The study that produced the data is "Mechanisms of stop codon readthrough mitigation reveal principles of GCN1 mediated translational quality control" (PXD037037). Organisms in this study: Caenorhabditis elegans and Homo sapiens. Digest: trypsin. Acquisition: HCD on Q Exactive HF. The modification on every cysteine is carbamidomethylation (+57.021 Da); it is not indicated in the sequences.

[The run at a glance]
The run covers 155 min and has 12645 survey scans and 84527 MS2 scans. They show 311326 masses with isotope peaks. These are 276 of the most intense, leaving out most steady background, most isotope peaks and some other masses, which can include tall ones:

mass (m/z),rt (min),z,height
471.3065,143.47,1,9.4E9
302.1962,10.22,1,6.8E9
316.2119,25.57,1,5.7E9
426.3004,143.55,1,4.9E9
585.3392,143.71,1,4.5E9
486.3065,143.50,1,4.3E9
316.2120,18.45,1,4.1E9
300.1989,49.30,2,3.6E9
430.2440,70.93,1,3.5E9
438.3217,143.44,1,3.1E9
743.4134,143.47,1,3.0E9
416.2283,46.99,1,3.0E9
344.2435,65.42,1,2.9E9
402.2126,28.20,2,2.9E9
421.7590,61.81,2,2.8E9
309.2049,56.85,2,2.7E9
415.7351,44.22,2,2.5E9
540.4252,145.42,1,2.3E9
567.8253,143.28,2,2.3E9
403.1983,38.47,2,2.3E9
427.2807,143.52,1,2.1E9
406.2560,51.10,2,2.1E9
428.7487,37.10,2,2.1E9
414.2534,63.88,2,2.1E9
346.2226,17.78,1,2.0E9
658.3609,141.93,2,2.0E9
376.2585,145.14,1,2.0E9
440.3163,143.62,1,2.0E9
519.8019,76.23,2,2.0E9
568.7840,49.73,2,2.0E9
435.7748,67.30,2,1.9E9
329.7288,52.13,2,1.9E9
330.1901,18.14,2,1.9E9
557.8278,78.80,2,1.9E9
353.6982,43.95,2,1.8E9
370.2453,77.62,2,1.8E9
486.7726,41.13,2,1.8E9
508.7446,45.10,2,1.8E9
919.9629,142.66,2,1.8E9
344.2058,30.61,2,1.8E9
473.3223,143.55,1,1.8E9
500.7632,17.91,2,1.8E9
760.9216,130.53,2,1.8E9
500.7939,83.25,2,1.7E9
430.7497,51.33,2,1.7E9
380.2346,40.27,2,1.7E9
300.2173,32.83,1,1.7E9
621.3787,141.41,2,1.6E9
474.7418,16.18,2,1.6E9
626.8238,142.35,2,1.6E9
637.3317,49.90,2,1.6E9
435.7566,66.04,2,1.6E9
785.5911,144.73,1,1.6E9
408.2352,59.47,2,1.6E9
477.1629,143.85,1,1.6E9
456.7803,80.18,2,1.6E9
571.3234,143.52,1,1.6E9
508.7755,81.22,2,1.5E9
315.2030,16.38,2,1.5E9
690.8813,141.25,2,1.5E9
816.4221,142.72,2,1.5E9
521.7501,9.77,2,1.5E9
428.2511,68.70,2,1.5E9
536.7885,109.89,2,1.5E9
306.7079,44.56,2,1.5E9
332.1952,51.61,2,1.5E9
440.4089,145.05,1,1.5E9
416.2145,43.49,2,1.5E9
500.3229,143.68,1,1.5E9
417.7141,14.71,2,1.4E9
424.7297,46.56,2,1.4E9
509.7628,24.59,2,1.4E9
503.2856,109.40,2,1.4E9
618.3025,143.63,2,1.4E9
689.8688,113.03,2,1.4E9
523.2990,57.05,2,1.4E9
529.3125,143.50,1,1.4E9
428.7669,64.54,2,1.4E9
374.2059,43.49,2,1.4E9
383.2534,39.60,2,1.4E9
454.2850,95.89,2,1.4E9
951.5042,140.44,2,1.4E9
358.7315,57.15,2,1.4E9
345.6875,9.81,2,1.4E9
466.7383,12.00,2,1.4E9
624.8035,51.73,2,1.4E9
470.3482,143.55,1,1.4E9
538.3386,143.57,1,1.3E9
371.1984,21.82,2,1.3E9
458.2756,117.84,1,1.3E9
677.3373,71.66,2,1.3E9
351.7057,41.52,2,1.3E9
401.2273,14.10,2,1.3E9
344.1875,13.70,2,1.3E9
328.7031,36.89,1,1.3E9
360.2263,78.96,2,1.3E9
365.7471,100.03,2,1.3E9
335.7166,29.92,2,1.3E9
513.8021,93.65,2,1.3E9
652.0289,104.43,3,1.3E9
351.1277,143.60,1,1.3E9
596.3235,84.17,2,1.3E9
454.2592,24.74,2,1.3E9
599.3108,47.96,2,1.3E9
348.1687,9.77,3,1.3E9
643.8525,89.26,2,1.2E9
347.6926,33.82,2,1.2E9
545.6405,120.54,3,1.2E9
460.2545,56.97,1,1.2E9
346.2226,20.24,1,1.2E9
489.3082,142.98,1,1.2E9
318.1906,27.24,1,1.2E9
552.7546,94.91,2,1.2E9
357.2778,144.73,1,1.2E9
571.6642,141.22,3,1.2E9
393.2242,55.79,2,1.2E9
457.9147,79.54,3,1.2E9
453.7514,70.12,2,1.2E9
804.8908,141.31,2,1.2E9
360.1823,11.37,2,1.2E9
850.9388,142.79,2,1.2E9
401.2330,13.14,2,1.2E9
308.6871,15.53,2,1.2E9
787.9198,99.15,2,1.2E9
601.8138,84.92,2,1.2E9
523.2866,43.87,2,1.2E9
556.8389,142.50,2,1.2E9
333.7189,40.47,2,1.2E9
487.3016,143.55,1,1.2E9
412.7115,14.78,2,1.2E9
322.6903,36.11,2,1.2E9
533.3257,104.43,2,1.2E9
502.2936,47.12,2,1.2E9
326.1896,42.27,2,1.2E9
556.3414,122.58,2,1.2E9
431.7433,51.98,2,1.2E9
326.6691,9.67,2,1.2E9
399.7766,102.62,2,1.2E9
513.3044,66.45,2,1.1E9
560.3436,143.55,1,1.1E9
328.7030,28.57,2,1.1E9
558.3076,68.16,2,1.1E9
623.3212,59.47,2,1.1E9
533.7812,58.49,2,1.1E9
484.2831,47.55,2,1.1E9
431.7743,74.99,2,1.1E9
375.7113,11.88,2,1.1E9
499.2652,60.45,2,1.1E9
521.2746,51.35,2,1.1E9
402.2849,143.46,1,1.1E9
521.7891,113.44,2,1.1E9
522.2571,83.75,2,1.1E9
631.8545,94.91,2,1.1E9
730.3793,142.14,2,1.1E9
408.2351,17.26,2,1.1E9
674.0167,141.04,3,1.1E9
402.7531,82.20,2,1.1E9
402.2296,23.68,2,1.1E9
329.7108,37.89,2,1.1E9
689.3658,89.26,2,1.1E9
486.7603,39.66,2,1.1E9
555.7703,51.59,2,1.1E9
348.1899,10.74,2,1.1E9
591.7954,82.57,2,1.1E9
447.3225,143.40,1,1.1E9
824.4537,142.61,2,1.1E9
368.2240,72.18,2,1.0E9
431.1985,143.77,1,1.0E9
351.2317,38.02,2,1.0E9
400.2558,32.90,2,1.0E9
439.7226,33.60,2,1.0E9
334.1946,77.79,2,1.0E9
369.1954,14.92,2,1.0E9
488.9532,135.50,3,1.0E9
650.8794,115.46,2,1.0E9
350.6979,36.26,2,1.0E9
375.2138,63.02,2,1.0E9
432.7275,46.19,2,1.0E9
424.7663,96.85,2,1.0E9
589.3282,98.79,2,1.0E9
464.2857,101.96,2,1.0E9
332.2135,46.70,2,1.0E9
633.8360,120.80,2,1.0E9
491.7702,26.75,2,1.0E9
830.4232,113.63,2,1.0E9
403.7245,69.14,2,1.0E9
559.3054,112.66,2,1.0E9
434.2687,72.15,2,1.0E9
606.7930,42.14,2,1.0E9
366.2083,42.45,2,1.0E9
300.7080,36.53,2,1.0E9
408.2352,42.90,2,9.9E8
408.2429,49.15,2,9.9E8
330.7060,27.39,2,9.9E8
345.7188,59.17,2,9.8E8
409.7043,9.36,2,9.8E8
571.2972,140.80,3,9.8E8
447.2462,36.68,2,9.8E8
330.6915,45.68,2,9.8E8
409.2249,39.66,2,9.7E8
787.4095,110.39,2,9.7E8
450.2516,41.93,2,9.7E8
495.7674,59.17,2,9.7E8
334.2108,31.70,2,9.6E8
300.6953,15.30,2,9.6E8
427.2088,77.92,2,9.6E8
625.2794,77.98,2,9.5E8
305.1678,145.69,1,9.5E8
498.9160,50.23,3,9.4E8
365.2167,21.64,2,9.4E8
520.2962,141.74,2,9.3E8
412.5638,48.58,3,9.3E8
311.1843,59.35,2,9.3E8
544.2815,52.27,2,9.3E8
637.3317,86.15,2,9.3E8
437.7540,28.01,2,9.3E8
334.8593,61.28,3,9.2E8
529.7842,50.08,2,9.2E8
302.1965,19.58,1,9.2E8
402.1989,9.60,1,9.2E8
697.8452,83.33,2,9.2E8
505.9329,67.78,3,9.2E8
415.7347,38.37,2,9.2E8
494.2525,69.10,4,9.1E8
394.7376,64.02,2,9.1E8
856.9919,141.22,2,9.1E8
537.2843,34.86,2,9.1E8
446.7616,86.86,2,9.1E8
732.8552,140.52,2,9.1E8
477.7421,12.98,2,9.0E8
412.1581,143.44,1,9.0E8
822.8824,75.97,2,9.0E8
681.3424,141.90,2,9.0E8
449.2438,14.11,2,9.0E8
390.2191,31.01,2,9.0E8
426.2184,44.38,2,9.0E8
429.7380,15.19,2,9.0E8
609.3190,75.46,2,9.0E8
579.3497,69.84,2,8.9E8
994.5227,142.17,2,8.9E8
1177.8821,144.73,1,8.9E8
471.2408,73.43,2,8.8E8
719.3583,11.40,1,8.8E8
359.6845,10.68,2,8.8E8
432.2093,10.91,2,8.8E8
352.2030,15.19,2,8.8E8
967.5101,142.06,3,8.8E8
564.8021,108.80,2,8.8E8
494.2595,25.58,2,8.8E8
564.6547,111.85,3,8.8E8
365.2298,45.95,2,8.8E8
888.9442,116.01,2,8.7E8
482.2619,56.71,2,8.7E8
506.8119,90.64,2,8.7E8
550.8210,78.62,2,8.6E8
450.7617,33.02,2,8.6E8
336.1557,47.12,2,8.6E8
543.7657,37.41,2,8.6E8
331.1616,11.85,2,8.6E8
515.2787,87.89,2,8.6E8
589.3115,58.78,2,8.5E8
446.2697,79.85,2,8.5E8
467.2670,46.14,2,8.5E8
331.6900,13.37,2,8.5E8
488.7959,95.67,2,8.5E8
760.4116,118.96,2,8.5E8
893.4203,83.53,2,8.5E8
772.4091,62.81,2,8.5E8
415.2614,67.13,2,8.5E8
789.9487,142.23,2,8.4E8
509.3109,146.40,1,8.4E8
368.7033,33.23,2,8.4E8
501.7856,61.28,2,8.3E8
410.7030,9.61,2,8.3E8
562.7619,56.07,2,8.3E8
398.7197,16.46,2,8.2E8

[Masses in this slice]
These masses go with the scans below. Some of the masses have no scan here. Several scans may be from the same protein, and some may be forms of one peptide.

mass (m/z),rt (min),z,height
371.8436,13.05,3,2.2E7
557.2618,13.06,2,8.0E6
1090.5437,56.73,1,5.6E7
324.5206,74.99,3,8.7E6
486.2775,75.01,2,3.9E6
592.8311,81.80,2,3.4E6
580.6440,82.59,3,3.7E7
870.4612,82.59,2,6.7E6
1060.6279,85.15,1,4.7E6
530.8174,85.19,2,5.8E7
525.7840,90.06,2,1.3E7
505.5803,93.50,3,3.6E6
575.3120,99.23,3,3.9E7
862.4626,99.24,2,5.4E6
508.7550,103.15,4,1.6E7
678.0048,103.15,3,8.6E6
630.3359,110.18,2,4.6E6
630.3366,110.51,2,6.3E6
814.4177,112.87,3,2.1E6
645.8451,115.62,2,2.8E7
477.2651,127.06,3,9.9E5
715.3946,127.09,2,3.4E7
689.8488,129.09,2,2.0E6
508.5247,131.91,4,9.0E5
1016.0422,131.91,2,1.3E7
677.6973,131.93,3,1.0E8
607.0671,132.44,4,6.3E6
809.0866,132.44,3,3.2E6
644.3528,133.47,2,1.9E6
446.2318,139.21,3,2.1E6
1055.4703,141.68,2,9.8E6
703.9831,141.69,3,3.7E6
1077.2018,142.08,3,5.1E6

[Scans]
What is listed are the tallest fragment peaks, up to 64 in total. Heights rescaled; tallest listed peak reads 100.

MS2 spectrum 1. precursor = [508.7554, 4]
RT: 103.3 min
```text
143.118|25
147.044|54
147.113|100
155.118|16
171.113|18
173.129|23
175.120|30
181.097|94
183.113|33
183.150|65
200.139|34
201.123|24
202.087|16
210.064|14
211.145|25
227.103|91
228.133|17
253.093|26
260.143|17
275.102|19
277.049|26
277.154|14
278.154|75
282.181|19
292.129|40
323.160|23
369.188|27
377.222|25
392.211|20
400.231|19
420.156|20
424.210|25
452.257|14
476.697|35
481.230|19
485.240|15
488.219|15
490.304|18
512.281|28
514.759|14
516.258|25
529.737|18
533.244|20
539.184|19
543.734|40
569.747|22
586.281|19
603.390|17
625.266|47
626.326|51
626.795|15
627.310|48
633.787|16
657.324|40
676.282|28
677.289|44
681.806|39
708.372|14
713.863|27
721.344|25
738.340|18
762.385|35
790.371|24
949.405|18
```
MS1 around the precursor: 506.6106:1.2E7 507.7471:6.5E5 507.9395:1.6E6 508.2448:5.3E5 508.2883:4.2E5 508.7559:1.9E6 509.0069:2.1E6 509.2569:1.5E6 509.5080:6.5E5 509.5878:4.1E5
Peak identities: 147.11 -> y1, 278.15 -> y2, 377.22 -> y3, 490.30 -> y4, 603.39 -> y5, 452.26 -> y7++, 721.34 -> y12++, 481.23 -> y12+++, 292.13 -> b2, 633.79 -> b11++, 260.14 -> y2-H2O, 275.10 -> b2-NH3, 625.27 -> b11-NH3++
Top hit: YQVSIHDNGDHYLLVMK
Probability: 0.99
Alternatives: n/a

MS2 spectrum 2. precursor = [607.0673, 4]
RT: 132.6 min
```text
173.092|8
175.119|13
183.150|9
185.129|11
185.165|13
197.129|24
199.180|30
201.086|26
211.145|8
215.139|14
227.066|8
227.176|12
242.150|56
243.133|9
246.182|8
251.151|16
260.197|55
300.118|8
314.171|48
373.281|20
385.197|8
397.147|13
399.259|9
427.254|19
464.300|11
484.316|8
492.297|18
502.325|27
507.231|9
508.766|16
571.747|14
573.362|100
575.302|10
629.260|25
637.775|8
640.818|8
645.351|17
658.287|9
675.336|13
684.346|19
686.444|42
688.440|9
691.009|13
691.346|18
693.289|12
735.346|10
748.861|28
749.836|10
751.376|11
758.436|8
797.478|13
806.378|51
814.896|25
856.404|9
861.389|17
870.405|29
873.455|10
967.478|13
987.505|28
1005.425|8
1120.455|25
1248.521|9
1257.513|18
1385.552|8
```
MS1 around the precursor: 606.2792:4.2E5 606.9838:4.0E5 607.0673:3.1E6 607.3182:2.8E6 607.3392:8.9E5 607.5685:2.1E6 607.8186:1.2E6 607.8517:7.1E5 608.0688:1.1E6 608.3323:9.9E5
Peak identities: 260.20 -> y2, 373.28 -> y3, 502.33 -> y4, 573.36 -> y5, 686.44 -> y6, 967.48 -> y17++, 691.01 -> y18+++, 242.15 -> b3, 492.30 -> b5, 751.38 -> b8, 575.30 -> b11++, 640.82 -> b12++, 684.35 -> b13++, 748.86 -> b14++, 806.38 -> b15++, 870.41 -> b16++, 484.32 -> y4-H2O, 797.48 -> y7-NH3, 675.34 -> b13-H2O++, 861.39 -> b16-H2O++, 464.30 -> a5, 173.09 -> internal-AE-CO, 185.13 -> internal-LA, 199.18 -> internal-II-CO, 201.09 -> internal-AE, 215.14 -> internal-EI-CO, 227.18 -> internal-II, 243.13 -> internal-EI, 251.15 -> internal-IH, 314.17 -> internal-LAE, 397.15 -> internal-HGSD, 427.25 -> internal-LAEI, 691.35 -> y18+++ isotope
Top hit: AAVIHGSDLREMSEDQLAEIIK
Probability: 0.99
Alternatives: n/a

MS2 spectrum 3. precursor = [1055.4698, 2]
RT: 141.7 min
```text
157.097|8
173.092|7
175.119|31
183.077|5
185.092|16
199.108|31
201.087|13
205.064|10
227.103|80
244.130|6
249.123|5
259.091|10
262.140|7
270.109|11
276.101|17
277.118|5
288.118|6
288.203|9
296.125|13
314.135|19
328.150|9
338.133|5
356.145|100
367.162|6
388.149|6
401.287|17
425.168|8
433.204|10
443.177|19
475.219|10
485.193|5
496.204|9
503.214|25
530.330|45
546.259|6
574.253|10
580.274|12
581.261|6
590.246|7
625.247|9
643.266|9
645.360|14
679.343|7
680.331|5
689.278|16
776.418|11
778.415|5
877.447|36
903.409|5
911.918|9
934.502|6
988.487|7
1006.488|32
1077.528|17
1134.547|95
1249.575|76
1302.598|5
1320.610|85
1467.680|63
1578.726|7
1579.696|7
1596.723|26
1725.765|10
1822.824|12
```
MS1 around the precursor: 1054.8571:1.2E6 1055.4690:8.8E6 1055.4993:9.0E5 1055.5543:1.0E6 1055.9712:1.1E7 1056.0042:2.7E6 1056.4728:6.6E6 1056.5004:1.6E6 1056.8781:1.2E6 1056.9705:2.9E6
Peak identities: 175.12 -> y1, 288.20 -> y2, 401.29 -> y3, 530.33 -> y4, 645.36 -> y5, 877.45 -> y7, 1006.49 -> y8, 1077.53 -> y9, 1134.55 -> y10, 1249.58 -> y11, 1320.61 -> y12, 1467.68 -> y13, 1596.72 -> y14, 1725.77 -> y15, 1822.82 -> y16, 911.92 -> y16++, 201.09 -> b2, 288.12 -> b3, 988.49 -> y8-H2O, 1302.60 -> y12-H2O, 1578.73 -> y14-H2O, 1579.70 -> y14-NH3, 183.08 -> b2-H2O, 270.11 -> b3-H2O, 367.16 -> b4-H2O, 496.20 -> b5-H2O, 625.25 -> b6-H2O, 173.09 -> a2, 157.10 -> internal-SP-CO, 185.09 -> internal-SP, 199.11 -> internal-PE-CO, 227.10 -> internal-PE, 249.12 -> internal-EF-CO, 259.09 -> internal-EE, 277.12 -> internal-EF, 296.13 -> internal-SPE-H2O, 314.14 -> internal-SPE, 338.13 -> internal-PEE-H2O, 356.15 -> internal-PEE, 443.18 -> internal-SPEE, 503.21 -> internal-PEEF, 574.25 -> internal-PEEFA, 689.28 -> internal-PEEFAD
Top hit: EASPEEFADGAETMDELLR
Probability: 0.99
Alternatives: n/a
Probably mixed in: GM[+15.9949]AMNLDVDNVGVVVFGNDK (2+), giving 205.06 -> b2, 262.14 -> y2, 276.10 -> b3, 433.20 -> y4, 580.27 -> y5, 679.34 -> y6, 778.42 -> y7, 934.50 -> y9

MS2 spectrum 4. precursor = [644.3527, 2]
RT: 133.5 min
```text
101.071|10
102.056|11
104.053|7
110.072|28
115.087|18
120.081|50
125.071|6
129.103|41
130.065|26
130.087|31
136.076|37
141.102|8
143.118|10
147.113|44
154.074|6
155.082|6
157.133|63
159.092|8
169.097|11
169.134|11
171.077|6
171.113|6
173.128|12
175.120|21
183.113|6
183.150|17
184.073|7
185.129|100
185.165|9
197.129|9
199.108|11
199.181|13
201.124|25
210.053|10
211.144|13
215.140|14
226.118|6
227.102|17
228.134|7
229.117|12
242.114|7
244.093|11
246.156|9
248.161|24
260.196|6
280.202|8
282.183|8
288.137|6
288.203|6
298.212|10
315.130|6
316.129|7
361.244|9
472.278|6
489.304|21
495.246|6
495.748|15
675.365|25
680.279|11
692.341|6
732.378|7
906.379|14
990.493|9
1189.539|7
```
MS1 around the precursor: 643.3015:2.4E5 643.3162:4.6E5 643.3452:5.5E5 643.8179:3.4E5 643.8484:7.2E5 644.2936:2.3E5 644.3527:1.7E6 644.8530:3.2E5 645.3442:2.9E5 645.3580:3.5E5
Peak identities: 147.11 -> y1, 248.16 -> y2, 361.24 -> y3, 489.30 -> y5, 675.37 -> y7, 990.49 -> y9, 495.75 -> y9++, 185.13 -> b2, 298.21 -> b3, 129.10 -> y1-H2O, 130.09 -> y1-NH3, 472.28 -> y5-NH3, 280.20 -> b3-H2O, 157.13 -> a2, 244.09 -> internal-ADG, 315.13 -> internal-ADGA, 159.09 -> W immonium
Top hit: ALLPW[+31.9898]ADGAITK
Probability: 0.90
Alternatives: n/a

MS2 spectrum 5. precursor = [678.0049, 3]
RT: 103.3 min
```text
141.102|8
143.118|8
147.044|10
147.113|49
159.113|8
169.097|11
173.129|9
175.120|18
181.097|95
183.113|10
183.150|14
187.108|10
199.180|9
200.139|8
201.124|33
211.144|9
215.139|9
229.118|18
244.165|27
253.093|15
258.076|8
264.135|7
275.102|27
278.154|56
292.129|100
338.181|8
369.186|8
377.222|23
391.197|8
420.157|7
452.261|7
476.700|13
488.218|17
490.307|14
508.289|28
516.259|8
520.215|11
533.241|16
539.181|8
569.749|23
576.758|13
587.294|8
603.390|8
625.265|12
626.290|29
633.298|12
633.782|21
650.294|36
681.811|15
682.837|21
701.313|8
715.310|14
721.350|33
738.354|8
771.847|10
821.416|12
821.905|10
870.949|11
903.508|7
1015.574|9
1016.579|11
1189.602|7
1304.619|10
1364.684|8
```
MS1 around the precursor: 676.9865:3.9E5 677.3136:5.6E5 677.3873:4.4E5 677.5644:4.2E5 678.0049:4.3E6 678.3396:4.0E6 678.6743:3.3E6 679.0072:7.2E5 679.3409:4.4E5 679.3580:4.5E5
Same neutral mass as scan 1, in a different charge state and at about the same time. The peaks in common include that scan's b11++, y1, y2, y3, y4, y5, y7++ and y12++.
Peak identities: 147.11 -> y1, 278.15 -> y2, 377.22 -> y3, 490.31 -> y4, 603.39 -> y5, 903.51 -> y7, 452.26 -> y7++, 1189.60 -> y10, 1304.62 -> y11, 721.35 -> y12++, 821.42 -> y14++, 870.95 -> y15++, 292.13 -> b2, 391.20 -> b3, 633.78 -> b11++, 715.31 -> b12++, 771.85 -> b13++, 275.10 -> b2-NH3, 625.27 -> b11-NH3++, 264.14 -> a2, 338.18 -> internal-SIH
Top hit: YQVSIHDNGDHYLLVMK
Probability: 0.99
Alternatives: n/a

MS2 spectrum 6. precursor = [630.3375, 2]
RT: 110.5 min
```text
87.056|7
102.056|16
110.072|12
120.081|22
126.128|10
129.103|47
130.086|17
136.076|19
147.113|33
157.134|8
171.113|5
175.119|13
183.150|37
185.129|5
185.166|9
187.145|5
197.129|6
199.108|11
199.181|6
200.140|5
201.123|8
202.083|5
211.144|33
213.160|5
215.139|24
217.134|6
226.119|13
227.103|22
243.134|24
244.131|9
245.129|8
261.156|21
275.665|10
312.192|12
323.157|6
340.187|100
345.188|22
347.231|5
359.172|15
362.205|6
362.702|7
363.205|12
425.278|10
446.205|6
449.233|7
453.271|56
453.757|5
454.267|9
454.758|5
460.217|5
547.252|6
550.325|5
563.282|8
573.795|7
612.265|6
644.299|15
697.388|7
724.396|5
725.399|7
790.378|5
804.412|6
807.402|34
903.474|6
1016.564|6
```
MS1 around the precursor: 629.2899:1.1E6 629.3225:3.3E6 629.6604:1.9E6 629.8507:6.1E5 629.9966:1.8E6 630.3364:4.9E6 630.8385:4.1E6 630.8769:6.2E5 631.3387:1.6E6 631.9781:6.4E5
Peak identities: 147.11 -> y1, 261.16 -> y2, 362.21 -> y3, 449.23 -> y4, 563.28 -> y5, 807.40 -> y7, 211.14 -> b2, 340.19 -> b3, 453.27 -> b4, 550.33 -> b5, 697.39 -> b6, 129.10 -> y1-H2O, 130.09 -> y1-NH3, 244.13 -> y2-NH3, 790.38 -> y7-NH3, 183.15 -> a2, 312.19 -> a3, 425.28 -> a4, 202.08 -> internal-NS, 215.14 -> internal-EI-CO, 217.13 -> internal-PF-CO, 243.13 -> internal-EI, 245.13 -> internal-PF, 359.17 -> internal-PFN, 446.21 -> internal-PFNS, 547.25 -> internal-PFNST, 87.06 -> N immonium, 102.06 -> E immonium, 120.08 -> F immonium
Top hit: [+26.0157]-IAEIPFNSTNK
Probability: 0.90
Alternatives: n/a

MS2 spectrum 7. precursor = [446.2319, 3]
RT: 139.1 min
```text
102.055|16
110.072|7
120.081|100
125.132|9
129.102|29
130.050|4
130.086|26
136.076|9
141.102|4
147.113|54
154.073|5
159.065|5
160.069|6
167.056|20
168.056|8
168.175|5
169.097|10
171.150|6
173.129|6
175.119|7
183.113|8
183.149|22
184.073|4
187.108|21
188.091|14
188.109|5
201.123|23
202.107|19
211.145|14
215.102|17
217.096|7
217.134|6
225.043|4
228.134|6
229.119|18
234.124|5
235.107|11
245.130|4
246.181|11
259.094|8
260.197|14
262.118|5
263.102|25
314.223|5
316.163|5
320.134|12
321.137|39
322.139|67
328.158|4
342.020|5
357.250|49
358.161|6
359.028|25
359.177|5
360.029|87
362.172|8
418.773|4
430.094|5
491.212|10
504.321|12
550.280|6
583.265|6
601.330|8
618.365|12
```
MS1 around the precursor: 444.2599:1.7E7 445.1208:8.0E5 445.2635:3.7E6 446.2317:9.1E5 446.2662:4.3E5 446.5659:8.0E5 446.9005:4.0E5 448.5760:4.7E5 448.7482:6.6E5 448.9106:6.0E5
Peak identities: 147.11 -> y1, 260.20 -> y2, 357.25 -> y3, 504.32 -> y4, 618.37 -> y5, 263.10 -> b2, 362.17 -> b3, 491.21 -> b4, 129.10 -> y1-H2O, 130.09 -> y1-NH3, 601.33 -> y5-NH3, 235.11 -> a2, 358.16 -> internal-VEE, 102.06 -> E immonium, 120.08 -> F immonium
Top hit: FDVEEVNFPLK
Probability: 0.99
Alternatives: n/a

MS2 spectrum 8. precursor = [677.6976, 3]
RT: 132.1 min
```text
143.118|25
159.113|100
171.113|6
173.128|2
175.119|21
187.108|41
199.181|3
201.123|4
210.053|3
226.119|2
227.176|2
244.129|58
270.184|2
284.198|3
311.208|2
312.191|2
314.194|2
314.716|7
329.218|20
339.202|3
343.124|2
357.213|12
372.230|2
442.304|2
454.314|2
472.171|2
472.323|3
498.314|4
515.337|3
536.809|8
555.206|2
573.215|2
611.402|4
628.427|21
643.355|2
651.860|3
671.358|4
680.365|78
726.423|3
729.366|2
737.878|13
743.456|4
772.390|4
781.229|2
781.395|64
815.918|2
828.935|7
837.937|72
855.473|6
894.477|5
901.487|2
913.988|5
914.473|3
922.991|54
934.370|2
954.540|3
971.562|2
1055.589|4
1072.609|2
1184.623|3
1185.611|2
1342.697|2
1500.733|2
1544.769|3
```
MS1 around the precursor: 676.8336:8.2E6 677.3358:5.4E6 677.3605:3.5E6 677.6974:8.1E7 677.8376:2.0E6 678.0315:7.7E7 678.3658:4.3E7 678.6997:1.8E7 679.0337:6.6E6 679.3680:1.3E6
Peak identities: 175.12 -> y1, 515.34 -> y4, 628.43 -> y5, 314.72 -> y5++, 743.46 -> y6, 372.23 -> y6++, 971.56 -> y8, 1072.61 -> y9, 536.81 -> y9++, 651.86 -> y11++, 680.37 -> y12++, 737.88 -> y13++, 781.40 -> y14++, 837.94 -> y15++, 894.48 -> y16++, 922.99 -> y17++, 187.11 -> b2, 244.13 -> b3, 357.21 -> b4, 314.19 -> y2-NH3, 498.31 -> y4-NH3, 611.40 -> y5-NH3, 726.42 -> y6-NH3, 855.47 -> y7-NH3, 954.54 -> y8-NH3, 1055.59 -> y9-NH3, 1184.62 -> y10-NH3, 1342.70 -> y12-NH3, 671.36 -> y12-H2O++, 1544.77 -> y14-NH3, 772.39 -> y14-H2O++, 828.94 -> y15-H2O++, 913.99 -> y17-H2O++, 914.47 -> y17-NH3++, 226.12 -> b3-H2O, 339.20 -> b4-H2O, 159.11 -> a2, 329.22 -> a4, 143.12 -> internal-GI-CO, 171.11 -> internal-GI, 173.13 -> internal-IS-CO, 199.18 -> internal-II-CO, 201.12 -> internal-IS, 227.18 -> internal-II, 270.18 -> internal-VGI, 284.20 -> internal-GII, 454.31 -> internal-IAIR
Top hit: SVGIISDGTETVEDIAIRR
Probability: 0.99
Alternatives: n/a

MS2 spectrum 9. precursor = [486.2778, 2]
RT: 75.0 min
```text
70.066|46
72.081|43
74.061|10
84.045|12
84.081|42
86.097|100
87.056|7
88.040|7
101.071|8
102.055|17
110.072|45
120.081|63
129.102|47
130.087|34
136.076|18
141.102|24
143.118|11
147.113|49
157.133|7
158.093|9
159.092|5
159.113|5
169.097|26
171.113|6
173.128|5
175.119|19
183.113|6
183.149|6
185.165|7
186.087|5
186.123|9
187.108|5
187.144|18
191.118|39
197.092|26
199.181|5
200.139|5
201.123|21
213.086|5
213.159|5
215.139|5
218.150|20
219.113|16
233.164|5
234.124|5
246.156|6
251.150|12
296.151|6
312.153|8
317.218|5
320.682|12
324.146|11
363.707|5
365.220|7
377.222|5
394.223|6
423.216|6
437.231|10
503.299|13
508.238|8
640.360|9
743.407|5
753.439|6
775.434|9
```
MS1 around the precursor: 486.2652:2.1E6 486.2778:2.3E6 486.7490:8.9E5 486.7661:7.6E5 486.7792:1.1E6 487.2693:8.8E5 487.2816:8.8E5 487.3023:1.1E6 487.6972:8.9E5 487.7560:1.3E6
Peak identities: 147.11 -> y1, 218.15 -> y2, 317.22 -> y3, 503.30 -> y4, 640.36 -> y5, 320.68 -> y5++, 753.44 -> y6, 377.22 -> y6++, 219.11 -> b2, 129.10 -> y1-H2O, 130.09 -> y1-NH3, 200.14 -> y2-H2O, 201.12 -> y2-NH3, 191.12 -> a2, 143.12 -> internal-VA-CO, 171.11 -> internal-VA, 251.15 -> internal-IH, 296.15 -> internal-HW-CO, 324.15 -> internal-HW, 423.22 -> internal-HWV, 437.23 -> internal-IHW, 72.08 -> V immonium, 84.08 -> K-NH3 immonium, 86.10 -> L/I immonium, 110.07 -> H immonium, 120.08 -> F immonium, 159.09 -> W immonium
Top hit: AFIHWVAK
Probability: 0.99
Alternatives: n/a

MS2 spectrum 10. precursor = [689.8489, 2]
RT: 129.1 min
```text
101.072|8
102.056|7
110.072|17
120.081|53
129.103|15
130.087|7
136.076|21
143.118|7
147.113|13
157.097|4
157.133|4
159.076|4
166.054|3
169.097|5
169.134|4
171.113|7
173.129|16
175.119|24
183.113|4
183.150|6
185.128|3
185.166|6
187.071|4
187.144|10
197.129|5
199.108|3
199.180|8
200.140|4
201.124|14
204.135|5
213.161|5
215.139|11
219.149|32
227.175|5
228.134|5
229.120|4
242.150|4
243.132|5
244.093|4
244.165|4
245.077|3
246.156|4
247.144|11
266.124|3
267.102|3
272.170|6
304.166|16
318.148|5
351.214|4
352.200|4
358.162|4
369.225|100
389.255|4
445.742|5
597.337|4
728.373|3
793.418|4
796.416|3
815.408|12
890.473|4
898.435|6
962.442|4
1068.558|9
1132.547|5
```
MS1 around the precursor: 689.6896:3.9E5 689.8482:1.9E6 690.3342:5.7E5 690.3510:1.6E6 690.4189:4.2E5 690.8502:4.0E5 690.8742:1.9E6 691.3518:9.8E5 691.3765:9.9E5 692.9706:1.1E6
Peak identities: 175.12 -> y1, 272.17 -> y2, 369.23 -> y3, 597.34 -> y5, 728.37 -> y6, 815.41 -> y7, 962.44 -> y8, 1132.55 -> y10, 247.14 -> b2, 304.17 -> b3, 351.21 -> y3-H2O, 352.20 -> y3-NH3, 219.15 -> a2, 129.10 -> internal-VG-CO, 143.12 -> internal-GL-CO, 157.10 -> internal-VG, 171.11 -> internal-GL, 201.12 -> internal-ID-CO, 229.12 -> internal-ID, 318.15 -> internal-GLM[+15.9949], 120.08 -> F immonium
Top hit: FVGLM[+15.9949]SMIDPPR
Probability: 0.99
Alternatives: n/a

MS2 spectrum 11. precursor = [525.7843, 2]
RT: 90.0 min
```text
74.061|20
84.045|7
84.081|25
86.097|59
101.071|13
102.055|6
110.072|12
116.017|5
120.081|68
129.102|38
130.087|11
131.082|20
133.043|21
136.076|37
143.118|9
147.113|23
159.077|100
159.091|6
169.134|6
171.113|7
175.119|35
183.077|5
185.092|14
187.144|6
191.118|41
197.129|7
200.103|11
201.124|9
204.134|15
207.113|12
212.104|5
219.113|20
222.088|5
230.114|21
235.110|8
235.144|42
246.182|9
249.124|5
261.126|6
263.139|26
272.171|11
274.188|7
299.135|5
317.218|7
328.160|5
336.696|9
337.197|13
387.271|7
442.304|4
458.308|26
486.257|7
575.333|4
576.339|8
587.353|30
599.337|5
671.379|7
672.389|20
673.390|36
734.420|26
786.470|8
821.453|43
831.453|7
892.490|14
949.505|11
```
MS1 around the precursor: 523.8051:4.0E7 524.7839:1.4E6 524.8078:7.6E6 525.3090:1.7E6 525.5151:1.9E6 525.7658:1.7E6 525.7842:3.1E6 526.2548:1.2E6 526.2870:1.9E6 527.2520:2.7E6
Peak identities: 175.12 -> y1, 274.19 -> y2, 387.27 -> y3, 458.31 -> y4, 587.35 -> y5, 734.42 -> y6, 821.45 -> y7, 892.49 -> y8, 949.51 -> y9, 159.08 -> b2, 230.11 -> b3, 212.10 -> b3-H2O, 299.14 -> b4-H2O, 74.06 -> a1, 131.08 -> a2, 207.11 -> internal-SF-CO, 235.11 -> internal-SF, 84.05 -> E-H2O immonium, 86.10 -> L/I immonium, 102.06 -> E immonium, 120.08 -> F immonium
Top hit: TGASFEALVR
Probability: 0.99
Alternatives: n/a

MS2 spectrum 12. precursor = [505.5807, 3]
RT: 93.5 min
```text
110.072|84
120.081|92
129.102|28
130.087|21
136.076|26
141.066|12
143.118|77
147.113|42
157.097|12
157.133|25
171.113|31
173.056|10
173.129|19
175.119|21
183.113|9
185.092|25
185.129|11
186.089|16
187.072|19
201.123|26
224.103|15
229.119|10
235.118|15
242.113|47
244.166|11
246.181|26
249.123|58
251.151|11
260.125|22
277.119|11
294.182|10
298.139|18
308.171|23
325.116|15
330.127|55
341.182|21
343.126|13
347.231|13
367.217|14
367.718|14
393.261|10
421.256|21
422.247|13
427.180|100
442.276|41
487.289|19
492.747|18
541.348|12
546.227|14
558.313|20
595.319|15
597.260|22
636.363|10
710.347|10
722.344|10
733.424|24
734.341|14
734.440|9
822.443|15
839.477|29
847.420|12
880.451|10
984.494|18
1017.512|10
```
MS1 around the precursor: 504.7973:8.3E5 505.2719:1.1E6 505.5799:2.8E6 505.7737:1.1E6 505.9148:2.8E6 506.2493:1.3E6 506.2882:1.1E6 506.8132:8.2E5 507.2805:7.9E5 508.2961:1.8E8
Peak identities: none
Top hit: unidentified

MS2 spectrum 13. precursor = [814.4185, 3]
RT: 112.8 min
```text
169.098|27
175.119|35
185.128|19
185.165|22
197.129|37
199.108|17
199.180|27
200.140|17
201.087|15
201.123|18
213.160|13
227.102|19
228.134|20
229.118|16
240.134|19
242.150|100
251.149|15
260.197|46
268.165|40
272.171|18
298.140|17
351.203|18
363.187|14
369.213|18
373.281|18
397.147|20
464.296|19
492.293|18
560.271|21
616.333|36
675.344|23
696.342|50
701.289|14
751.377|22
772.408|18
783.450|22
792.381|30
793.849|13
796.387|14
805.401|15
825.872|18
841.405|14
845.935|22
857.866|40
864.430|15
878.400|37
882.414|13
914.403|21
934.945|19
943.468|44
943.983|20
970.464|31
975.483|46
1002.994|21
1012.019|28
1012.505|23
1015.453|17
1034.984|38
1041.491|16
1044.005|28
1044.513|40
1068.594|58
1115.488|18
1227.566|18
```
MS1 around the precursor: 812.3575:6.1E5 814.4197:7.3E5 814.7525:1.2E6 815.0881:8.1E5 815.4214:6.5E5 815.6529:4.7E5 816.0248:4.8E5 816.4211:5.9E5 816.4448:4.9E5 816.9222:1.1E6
Relative to scan 2, this peptide measures about 15.99 Da heavier. The peaks in common include scan 2's b3, b5, b8, y2 and y3. Moved by the same mass, divided by the ion's charge: that scan's b16++ to 878.40, y17++ to 975.48.
Peak identities: 260.20 -> y2, 373.28 -> y3, 845.94 -> y14++, 975.48 -> y17++, 1044.01 -> y18++, 242.15 -> b3, 492.29 -> b5, 751.38 -> b8, 878.40 -> b16++, 934.95 -> b17++, 970.46 -> b18++, 1034.98 -> b19++, 464.30 -> a5, 397.15 -> internal-HGSD, 1044.51 -> y18++ isotope
Top hit: AAVIHGSDLREM[+15.9949]SEDQLAEIIK
Probability: 0.90
Alternatives: n/a

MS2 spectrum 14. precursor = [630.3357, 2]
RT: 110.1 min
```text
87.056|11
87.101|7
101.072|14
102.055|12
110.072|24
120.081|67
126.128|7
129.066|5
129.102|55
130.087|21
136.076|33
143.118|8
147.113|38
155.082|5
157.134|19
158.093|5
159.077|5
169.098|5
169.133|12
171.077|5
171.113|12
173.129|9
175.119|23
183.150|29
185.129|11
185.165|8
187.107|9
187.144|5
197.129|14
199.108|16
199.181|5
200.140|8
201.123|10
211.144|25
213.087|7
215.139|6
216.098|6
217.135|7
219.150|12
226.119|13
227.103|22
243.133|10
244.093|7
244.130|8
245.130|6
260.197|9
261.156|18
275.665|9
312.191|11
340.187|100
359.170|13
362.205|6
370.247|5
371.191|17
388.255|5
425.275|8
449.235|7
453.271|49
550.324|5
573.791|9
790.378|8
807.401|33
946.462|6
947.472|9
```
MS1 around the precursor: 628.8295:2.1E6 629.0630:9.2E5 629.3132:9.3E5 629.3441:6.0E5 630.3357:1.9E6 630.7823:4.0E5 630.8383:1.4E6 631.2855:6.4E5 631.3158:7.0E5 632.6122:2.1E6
The same precursor as scan 6 and at about the same time. Recurring here: that scan's b3, b4, b5, y1, y2, y3, y4 and y7.
Peak identities: 147.11 -> y1, 261.16 -> y2, 362.21 -> y3, 449.24 -> y4, 807.40 -> y7, 211.14 -> b2, 340.19 -> b3, 453.27 -> b4, 550.32 -> b5, 129.10 -> y1-H2O, 130.09 -> y1-NH3, 244.13 -> y2-NH3, 790.38 -> y7-NH3, 183.15 -> a2, 312.19 -> a3, 425.28 -> a4, 215.14 -> internal-EI-CO, 216.10 -> internal-TN, 217.14 -> internal-PF-CO, 243.13 -> internal-EI, 245.13 -> internal-PF, 359.17 -> internal-PFN, 87.06 -> N immonium, 102.06 -> E immonium, 120.08 -> F immonium
Top hit: [+26.0157]-IAEIPFNSTNK
Probability: 0.90
Alternatives: n/a

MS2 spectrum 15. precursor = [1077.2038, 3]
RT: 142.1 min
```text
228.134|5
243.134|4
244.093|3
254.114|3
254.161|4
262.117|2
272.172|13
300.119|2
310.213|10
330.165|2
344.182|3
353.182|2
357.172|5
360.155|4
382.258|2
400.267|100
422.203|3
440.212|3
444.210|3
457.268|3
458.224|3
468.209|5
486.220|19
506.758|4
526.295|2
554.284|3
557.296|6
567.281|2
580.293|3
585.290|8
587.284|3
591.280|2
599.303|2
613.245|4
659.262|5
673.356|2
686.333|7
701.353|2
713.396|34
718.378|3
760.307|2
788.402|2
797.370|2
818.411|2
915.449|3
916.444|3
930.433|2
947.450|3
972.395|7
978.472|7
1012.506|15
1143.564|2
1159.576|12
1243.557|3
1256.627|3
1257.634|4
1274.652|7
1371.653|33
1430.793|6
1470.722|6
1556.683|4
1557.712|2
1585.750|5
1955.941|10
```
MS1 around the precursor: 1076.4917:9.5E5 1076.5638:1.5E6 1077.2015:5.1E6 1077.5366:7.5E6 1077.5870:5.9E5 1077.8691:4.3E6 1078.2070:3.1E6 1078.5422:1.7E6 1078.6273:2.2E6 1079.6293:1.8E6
Peak identities: 400.27 -> y3, 713.40 -> y6, 915.45 -> y8, 1012.51 -> y9, 506.76 -> y9++, 1159.58 -> y10, 580.29 -> y10++, 1371.65 -> y12, 686.33 -> y12++, 1470.72 -> y13, 1585.75 -> y14, 1955.94 -> y18, 978.47 -> y18++, 1256.63 -> y23++, 457.27 -> b4, 718.38 -> b6, 1274.65 -> b11, 382.26 -> y3-H2O, 310.21 -> b3-H2O, 554.28 -> b5-NH3, 701.35 -> b6-NH3, 916.44 -> b8-H2O, 1143.56 -> b10-H2O, 1257.63 -> b11-NH3, 228.13 -> internal-LN, 243.13 -> internal-IE, 244.09 -> internal-EN, 254.16 -> internal-PR, 262.12 -> internal-NF, 300.12 -> internal-PSD, 330.17 -> internal-SEL, 344.18 -> internal-TIE, 360.16 -> internal-PDF, 444.21 -> internal-SELN, 458.22 -> internal-TIEN, 486.22 -> internal-PSSVD, 585.29 -> internal-PSSVDV, 613.25 -> internal-PSDPTD
Top hit: LTIENFSELNLPSSVDVPDFPSDPTDPRK
Probability: 0.90
Alternatives: n/a

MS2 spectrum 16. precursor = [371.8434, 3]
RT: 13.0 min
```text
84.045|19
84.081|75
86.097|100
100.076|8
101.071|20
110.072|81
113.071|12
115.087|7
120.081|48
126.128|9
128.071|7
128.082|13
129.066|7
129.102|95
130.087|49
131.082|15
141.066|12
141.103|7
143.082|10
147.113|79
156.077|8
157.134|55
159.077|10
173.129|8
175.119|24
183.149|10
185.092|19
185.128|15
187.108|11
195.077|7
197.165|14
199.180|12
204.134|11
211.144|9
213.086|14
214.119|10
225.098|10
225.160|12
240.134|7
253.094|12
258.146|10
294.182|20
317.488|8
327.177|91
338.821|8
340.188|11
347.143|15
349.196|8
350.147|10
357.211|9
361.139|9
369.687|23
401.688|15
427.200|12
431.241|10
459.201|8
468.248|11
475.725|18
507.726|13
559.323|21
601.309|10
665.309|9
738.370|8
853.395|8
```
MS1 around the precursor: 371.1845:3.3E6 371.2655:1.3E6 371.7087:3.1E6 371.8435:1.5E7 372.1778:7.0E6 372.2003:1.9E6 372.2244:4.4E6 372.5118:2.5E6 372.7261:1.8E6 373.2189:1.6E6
Peak identities: 147.11 -> y1, 294.18 -> y2, 431.24 -> y3, 665.31 -> y5, 401.69 -> y6++, 459.20 -> y7++, 507.73 -> y8++, 338.82 -> y8+++, 129.10 -> y1-H2O, 130.09 -> y1-NH3, 601.31 -> y5-CH4SO, 738.37 -> y6-CH4SO, 369.69 -> y6-CH4SO++, 853.40 -> y7-CH4SO, 427.20 -> y7-CH4SO++, 475.73 -> y8-CH4SO++, 350.15 -> internal-PDH, 84.08 -> K-NH3 immonium, 110.07 -> H immonium, 120.08 -> F immonium
Top hit: VPDHSM[+15.9949]HFK
Probability: 0.99
Alternatives: n/a

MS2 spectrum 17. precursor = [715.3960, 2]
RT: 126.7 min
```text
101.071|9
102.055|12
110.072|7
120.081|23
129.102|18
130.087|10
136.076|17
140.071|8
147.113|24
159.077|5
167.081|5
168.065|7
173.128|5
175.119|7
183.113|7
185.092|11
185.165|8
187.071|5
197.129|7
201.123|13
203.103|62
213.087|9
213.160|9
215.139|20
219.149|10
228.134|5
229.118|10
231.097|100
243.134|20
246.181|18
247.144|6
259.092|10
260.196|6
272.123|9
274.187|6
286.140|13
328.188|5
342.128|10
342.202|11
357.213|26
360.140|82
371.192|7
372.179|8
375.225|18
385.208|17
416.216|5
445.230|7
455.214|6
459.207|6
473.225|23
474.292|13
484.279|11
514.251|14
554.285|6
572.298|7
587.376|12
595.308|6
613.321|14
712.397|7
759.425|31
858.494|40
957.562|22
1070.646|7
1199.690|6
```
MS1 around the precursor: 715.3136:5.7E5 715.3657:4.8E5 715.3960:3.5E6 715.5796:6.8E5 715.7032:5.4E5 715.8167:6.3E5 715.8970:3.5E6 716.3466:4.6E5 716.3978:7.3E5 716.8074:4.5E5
Peak identities: 147.11 -> y1, 246.18 -> y2, 375.23 -> y3, 474.29 -> y4, 587.38 -> y5, 759.43 -> y7, 858.49 -> y8, 957.56 -> y9, 1070.65 -> y10, 1199.69 -> y11, 231.10 -> b2, 360.14 -> b3, 473.23 -> b4, 572.30 -> b5, 129.10 -> y1-H2O, 130.09 -> y1-NH3, 357.21 -> y3-H2O, 213.09 -> b2-H2O, 342.13 -> b3-H2O, 455.21 -> b4-H2O, 554.29 -> b5-H2O, 203.10 -> a2, 445.23 -> a4, 185.17 -> internal-LV-CO, 201.12 -> internal-DI-CO, 213.16 -> internal-LV, 215.14 -> internal-EL-CO, 229.12 -> internal-DI, 243.13 -> internal-EL, 259.09 -> internal-EE, 272.12 -> internal-VGD, 286.14 -> internal-GDI, 328.19 -> internal-DIV, 342.20 -> internal-ELV, 371.19 -> internal-VVGD, 372.18 -> internal-EEL, 385.21 -> internal-VGDI, 102.06 -> E immonium
Top hit: TEELVVGDIVEVK
Probability: 0.99
Alternatives: n/a

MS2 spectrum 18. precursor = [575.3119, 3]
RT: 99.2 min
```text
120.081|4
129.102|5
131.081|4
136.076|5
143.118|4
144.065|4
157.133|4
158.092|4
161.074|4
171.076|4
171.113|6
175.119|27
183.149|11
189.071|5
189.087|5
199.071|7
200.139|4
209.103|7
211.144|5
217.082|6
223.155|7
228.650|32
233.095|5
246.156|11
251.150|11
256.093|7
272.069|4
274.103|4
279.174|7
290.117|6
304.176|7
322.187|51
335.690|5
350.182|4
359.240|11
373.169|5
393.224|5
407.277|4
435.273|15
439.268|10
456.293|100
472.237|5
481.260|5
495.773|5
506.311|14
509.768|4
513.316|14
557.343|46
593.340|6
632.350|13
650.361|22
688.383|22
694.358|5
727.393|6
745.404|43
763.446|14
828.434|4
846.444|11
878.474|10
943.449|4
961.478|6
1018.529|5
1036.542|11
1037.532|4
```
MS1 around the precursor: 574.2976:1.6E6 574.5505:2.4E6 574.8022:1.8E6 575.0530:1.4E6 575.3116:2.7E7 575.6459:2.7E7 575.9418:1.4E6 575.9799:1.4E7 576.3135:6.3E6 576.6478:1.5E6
Peak identities: 175.12 -> y1, 246.16 -> y2, 359.24 -> y3, 456.29 -> y4, 228.65 -> y4++, 557.34 -> y5, 279.17 -> y5++, 688.38 -> y6, 745.40 -> y7, 846.44 -> y8, 961.48 -> y9, 322.19 -> b3, 435.27 -> b4, 506.31 -> b5, 593.34 -> b6, 650.36 -> b7, 763.45 -> b8, 878.47 -> b9, 1036.54 -> b11, 158.09 -> y1-NH3, 439.27 -> y4-NH3, 335.69 -> y6-H2O++, 727.39 -> y7-H2O, 828.43 -> y8-H2O, 472.24 -> y9-H2O++, 304.18 -> b3-H2O, 632.35 -> b7-H2O, 481.26 -> b10-H2O++, 1018.53 -> b11-H2O, 509.77 -> b11-H2O++, 157.13 -> a2, 407.28 -> a4, 143.12 -> internal-GL-CO, 161.07 -> internal-GM-CO, 171.11 -> internal-GL, 183.15 -> internal-PI-CO, 189.07 -> internal-GM, 189.09 -> internal-DT-CO, 199.07 -> internal-DT-H2O, 209.10 -> internal-AH, 211.14 -> internal-PI, 217.08 -> internal-DT, 223.16 -> internal-HL-CO, 233.10 -> internal-MT, 251.15 -> internal-HL, 256.09 -> internal-DTG-H2O, 274.10 -> internal-DTG, 290.12 -> internal-TGM, 373.17 -> internal-SGLD, 393.22 -> internal-AHLA
Top hit: IAHLASGLDTGMTPIAR
Probability: 0.99
Alternatives: n/a

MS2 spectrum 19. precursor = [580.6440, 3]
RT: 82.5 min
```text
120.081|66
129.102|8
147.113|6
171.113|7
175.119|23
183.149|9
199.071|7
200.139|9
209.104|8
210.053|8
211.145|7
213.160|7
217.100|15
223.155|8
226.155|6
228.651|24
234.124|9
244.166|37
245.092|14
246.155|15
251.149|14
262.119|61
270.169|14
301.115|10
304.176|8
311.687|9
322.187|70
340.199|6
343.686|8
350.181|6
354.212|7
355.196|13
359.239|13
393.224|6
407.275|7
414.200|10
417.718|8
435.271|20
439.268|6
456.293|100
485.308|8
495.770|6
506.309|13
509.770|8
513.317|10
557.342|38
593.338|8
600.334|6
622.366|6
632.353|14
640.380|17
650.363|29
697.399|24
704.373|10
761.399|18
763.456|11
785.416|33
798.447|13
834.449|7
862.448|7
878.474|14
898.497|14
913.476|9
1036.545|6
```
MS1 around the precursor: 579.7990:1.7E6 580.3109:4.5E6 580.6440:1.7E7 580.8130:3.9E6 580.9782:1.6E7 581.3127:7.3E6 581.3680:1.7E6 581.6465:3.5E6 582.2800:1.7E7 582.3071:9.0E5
Relative to scan 18, this peptide measures about 16.00 Da heavier. The peaks in common include that scan's b9, b11, y1, y2, y3, y4, y4++ and y5. Shifted by that mass: scan 18's y6 to 704.37, y7 to 761.40, y8 to 862.45.
Peak identities: 175.12 -> y1, 246.16 -> y2, 359.24 -> y3, 456.29 -> y4, 228.65 -> y4++, 557.34 -> y5, 704.37 -> y6, 761.40 -> y7, 862.45 -> y8, 322.19 -> b3, 435.27 -> b4, 506.31 -> b5, 593.34 -> b6, 650.36 -> b7, 763.46 -> b8, 878.47 -> b9, 1036.55 -> b11, 439.27 -> y4-NH3, 270.17 -> y5-H2O++, 640.38 -> y6-CH4SO, 343.69 -> y6-H2O++, 697.40 -> y7-CH4SO, 798.45 -> y8-CH4SO, 913.48 -> y9-CH4SO, 304.18 -> b3-H2O, 632.35 -> b7-H2O, 509.77 -> b11-H2O++, 407.28 -> a4, 622.37 -> a7, 171.11 -> internal-GL, 183.15 -> internal-PI-CO, 209.10 -> internal-AH, 211.15 -> internal-PI, 223.16 -> internal-HL-CO, 251.15 -> internal-HL, 393.22 -> internal-AHLA
Top hit: IAHLASGLDTGM[+15.9949]TPIAR
Probability: 0.99
Alternatives: n/a

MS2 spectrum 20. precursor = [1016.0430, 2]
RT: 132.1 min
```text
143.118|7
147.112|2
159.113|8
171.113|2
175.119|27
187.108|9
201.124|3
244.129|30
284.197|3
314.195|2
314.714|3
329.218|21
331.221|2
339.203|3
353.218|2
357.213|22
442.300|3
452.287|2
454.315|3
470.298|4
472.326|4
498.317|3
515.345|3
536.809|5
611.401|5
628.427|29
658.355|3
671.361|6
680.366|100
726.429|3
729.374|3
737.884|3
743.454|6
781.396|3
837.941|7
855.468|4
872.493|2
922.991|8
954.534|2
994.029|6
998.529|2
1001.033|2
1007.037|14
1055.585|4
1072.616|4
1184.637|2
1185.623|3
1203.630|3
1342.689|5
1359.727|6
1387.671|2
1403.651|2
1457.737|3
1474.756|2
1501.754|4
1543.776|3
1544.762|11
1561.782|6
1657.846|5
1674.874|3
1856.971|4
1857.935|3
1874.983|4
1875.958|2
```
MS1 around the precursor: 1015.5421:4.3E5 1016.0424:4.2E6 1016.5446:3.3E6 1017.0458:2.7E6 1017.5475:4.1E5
Same neutral mass as scan 8, at another charge and at about the same time. Shared peaks include scan 8's y6, y9, y9++, y12++, y13++, y14++, y15++ and y17++.
Peak identities: 175.12 -> y1, 331.22 -> y2, 515.35 -> y4, 628.43 -> y5, 743.45 -> y6, 872.49 -> y7, 1072.62 -> y9, 536.81 -> y9++, 1359.73 -> y12, 680.37 -> y12++, 1474.76 -> y13, 737.88 -> y13++, 1561.78 -> y14, 781.40 -> y14++, 1674.87 -> y15, 837.94 -> y15++, 922.99 -> y17++, 187.11 -> b2, 244.13 -> b3, 357.21 -> b4, 470.30 -> b5, 729.37 -> b8, 1403.65 -> b14, 1856.97 -> b18, 314.20 -> y2-NH3, 498.32 -> y4-NH3, 611.40 -> y5-NH3, 726.43 -> y6-NH3, 855.47 -> y7-NH3, 954.53 -> y8-NH3, 1055.59 -> y9-NH3, 1184.64 -> y10-NH3, 1342.69 -> y12-NH3, 671.36 -> y12-H2O++, 1457.74 -> y13-NH3, 1543.78 -> y14-H2O, 1544.76 -> y14-NH3, 1657.85 -> y15-NH3, 339.20 -> b4-H2O, 452.29 -> b5-H2O, 159.11 -> a2, 329.22 -> a4, 442.30 -> a5, 1007.04 -> precursor-H2O++, 143.12 -> internal-GI-CO, 171.11 -> internal-GI, 201.12 -> internal-IS, 284.20 -> internal-GII, 454.32 -> internal-IAIR
Top hit: SVGIISDGTETVEDIAIRR
Probability: 0.99
Alternatives: n/a

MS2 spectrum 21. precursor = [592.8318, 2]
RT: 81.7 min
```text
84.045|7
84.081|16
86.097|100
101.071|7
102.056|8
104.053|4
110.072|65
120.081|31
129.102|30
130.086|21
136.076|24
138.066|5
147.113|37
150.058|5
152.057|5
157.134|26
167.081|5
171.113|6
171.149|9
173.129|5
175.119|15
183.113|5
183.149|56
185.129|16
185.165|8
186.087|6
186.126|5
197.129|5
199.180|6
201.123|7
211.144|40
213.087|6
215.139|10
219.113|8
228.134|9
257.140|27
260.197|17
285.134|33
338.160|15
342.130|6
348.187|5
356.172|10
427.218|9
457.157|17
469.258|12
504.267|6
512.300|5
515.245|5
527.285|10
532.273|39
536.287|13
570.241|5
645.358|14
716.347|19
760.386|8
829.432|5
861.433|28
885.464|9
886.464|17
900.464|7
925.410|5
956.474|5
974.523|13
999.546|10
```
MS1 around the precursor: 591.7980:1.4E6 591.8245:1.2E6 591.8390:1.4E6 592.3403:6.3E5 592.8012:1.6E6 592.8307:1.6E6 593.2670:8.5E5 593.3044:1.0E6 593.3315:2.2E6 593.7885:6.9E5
Peak identities: 147.11 -> y1, 348.19 -> y3, 532.27 -> y5, 645.36 -> y6, 760.39 -> y7, 861.43 -> y8, 974.52 -> y9, 536.29 -> y10++, 211.14 -> b2, 129.10 -> y1-H2O, 130.09 -> y1-NH3, 515.25 -> y5-NH3, 527.29 -> y10-H2O++, 183.15 -> a2, 427.22 -> internal-PLTD, 84.08 -> K-NH3 immonium, 86.10 -> L/I immonium
Top hit: LPLTDLPSNSK
Probability: 0.99
Alternatives: n/a
Probably mixed in: HFALPDEDLK (2+), giving 260.20 -> y2, 285.13 -> b2, 356.17 -> b3, 469.26 -> b4, 504.27 -> y4, 716.35 -> y6, 829.43 -> y7, 900.46 -> y8, 925.41 -> b8

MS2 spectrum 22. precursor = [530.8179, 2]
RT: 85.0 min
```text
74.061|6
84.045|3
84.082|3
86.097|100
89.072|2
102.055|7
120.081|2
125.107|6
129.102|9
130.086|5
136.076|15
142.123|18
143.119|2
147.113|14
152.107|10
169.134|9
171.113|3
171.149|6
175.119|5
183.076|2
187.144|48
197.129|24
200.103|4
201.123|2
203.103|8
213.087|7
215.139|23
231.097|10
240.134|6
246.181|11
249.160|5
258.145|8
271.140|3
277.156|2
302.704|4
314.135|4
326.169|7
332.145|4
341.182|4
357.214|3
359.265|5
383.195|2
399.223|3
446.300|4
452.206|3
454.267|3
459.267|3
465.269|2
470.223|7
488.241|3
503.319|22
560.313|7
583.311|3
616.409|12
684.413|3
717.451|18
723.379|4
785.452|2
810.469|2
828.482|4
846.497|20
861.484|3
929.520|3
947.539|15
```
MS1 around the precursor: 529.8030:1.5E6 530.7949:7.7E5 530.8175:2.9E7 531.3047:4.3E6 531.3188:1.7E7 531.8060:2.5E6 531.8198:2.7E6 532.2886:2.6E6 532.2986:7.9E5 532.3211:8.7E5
Peak identities: 147.11 -> y1, 246.18 -> y2, 359.27 -> y3, 446.30 -> y4, 503.32 -> y5, 616.41 -> y6, 717.45 -> y7, 846.50 -> y8, 947.54 -> y9, 215.14 -> b2, 129.10 -> y1-H2O, 130.09 -> y1-NH3, 828.48 -> y8-H2O, 465.27 -> y9-H2O++, 197.13 -> b2-H2O, 326.17 -> b3-H2O, 187.14 -> a2, 143.12 -> internal-IG-CO, 171.11 -> internal-IG, 201.12 -> internal-SI, 203.10 -> internal-TE-CO, 213.09 -> internal-TE-H2O, 231.10 -> internal-TE, 240.13 -> internal-IGS-H2O, 258.15 -> internal-IGS, 314.14 -> internal-TET-H2O, 332.15 -> internal-TET, 357.21 -> internal-GSIV, 74.06 -> T immonium, 84.05 -> E-H2O immonium, 84.08 -> K-NH3 immonium, 86.10 -> L/I immonium, 102.06 -> E immonium
Top hit: LTETIGSIVK
Probability: 0.99
Alternatives: n/a

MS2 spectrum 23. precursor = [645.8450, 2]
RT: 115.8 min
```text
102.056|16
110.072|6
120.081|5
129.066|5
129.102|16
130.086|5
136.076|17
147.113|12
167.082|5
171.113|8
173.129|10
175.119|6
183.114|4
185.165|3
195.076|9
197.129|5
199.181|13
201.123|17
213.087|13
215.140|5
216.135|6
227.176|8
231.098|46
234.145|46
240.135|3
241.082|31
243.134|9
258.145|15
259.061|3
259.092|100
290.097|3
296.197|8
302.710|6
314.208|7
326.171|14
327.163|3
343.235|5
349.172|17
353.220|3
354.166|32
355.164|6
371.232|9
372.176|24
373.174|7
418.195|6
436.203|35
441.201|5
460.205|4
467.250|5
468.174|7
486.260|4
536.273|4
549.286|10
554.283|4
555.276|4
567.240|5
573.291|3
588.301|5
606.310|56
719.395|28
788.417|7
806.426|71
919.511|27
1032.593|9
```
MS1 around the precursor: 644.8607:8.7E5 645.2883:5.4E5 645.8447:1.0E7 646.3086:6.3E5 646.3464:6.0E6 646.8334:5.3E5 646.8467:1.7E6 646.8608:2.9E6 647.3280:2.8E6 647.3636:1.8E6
Peak identities: 147.11 -> y1, 234.15 -> y2, 349.17 -> y3, 436.20 -> y4, 549.29 -> y5, 606.31 -> y6, 719.40 -> y7, 806.43 -> y8, 919.51 -> y9, 1032.59 -> y10, 259.09 -> b2, 372.18 -> b3, 129.10 -> y1-H2O, 130.09 -> y1-NH3, 216.14 -> y2-H2O, 418.20 -> y4-H2O, 588.30 -> y6-H2O, 788.42 -> y8-H2O, 241.08 -> b2-H2O, 354.17 -> b3-H2O, 467.25 -> b4-H2O, 554.28 -> b5-H2O, 102.06 -> a1, 231.10 -> a2, 171.11 -> internal-LG, 173.13 -> internal-LS-CO, 183.11 -> internal-LS-H2O, 199.18 -> internal-LL-CO, 201.12 -> internal-LS, 215.14 -> internal-EL-CO, 227.18 -> internal-LL, 240.14 -> internal-SLG-H2O, 243.13 -> internal-EL, 258.15 -> internal-SLG, 290.10 -> internal-SDS, 296.20 -> internal-LLS-H2O, 314.21 -> internal-LLS, 371.23 -> internal-LSLG, 373.17 -> internal-GLSD
Top hit: EELLSLGLSDSK
Probability: 0.99
Alternatives: n/a

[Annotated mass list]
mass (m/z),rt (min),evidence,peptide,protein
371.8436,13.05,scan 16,VPDHSM[+15.9949]HFK,sdhd-1
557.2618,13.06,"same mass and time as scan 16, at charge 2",VPDHSM[+15.9949]HFK,sdhd-1
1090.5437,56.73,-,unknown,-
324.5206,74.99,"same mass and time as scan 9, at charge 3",AFIHWVAK,qars-1
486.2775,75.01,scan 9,AFIHWVAK,qars-1
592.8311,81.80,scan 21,LPLTDLPSNSK,atgp-2
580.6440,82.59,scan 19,IAHLASGLDTGM[+15.9949]TPIAR,eat-6
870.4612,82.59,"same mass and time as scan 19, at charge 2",IAHLASGLDTGM[+15.9949]TPIAR,eat-6
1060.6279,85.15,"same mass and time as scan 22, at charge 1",LTETIGSIVK,qars-1
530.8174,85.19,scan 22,LTETIGSIVK,qars-1
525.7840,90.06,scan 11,TGASFEALVR,eat-6
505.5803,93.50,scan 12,unknown,-
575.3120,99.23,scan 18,IAHLASGLDTGMTPIAR,eat-6
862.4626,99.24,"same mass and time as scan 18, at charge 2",IAHLASGLDTGMTPIAR,eat-6
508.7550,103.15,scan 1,YQVSIHDNGDHYLLVMK,eat-6
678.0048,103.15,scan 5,YQVSIHDNGDHYLLVMK,eat-6
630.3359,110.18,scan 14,[+26.0157]-IAEIPFNSTNK,eat-6
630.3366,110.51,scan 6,[+26.0157]-IAEIPFNSTNK,eat-6
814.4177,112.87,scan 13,AAVIHGSDLREM[+15.9949]SEDQLAEIIK,eat-6
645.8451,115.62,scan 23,EELLSLGLSDSK,qars-1
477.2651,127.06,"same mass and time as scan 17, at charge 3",TEELVVGDIVEVK,eat-6
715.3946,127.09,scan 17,TEELVVGDIVEVK,eat-6
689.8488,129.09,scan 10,FVGLM[+15.9949]SMIDPPR,eat-6 (or a close relative)
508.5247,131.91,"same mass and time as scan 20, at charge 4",SVGIISDGTETVEDIAIRR,eat-6
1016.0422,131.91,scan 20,SVGIISDGTETVEDIAIRR,eat-6
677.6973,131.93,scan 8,SVGIISDGTETVEDIAIRR,eat-6
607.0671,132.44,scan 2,AAVIHGSDLREMSEDQLAEIIK,eat-6
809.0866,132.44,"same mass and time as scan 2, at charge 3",AAVIHGSDLREMSEDQLAEIIK,eat-6
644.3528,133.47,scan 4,ALLPW[+31.9898]ADGAITK,qars-1
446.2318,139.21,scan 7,FDVEEVNFPLK,eat-6
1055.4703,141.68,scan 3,EASPEEFADGAETMDELLR,qars-1
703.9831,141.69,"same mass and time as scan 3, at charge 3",EASPEEFADGAETMDELLR,qars-1
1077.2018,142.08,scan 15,LTIENFSELNLPSSVDVPDFPSDPTDPRK,qars-1

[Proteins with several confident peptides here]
- Scans 1, 2, 5, 6, 7, 8, 10, 11, 13, 14, 17, 18, 19 and 20: 9 peptides of Sodium/potassium-transporting ATPase subunit alpha (eat-6, P90735). These scans cover residues 160-172, 248-264, 391-400, 454-481, 544-554, 558-569, 603-621 and 635-656 of its 996 residues. 1 of the peptides could also come from a close relative.
- Scans 3, 4, 9, 15, 22 and 23: 6 peptides of Probable glutamine--tRNA ligase (qars-1, O62431). These scans cover residues 5-16, 26-35, 152-163, 214-232, 583-611 and 685-692 of its 786 residues.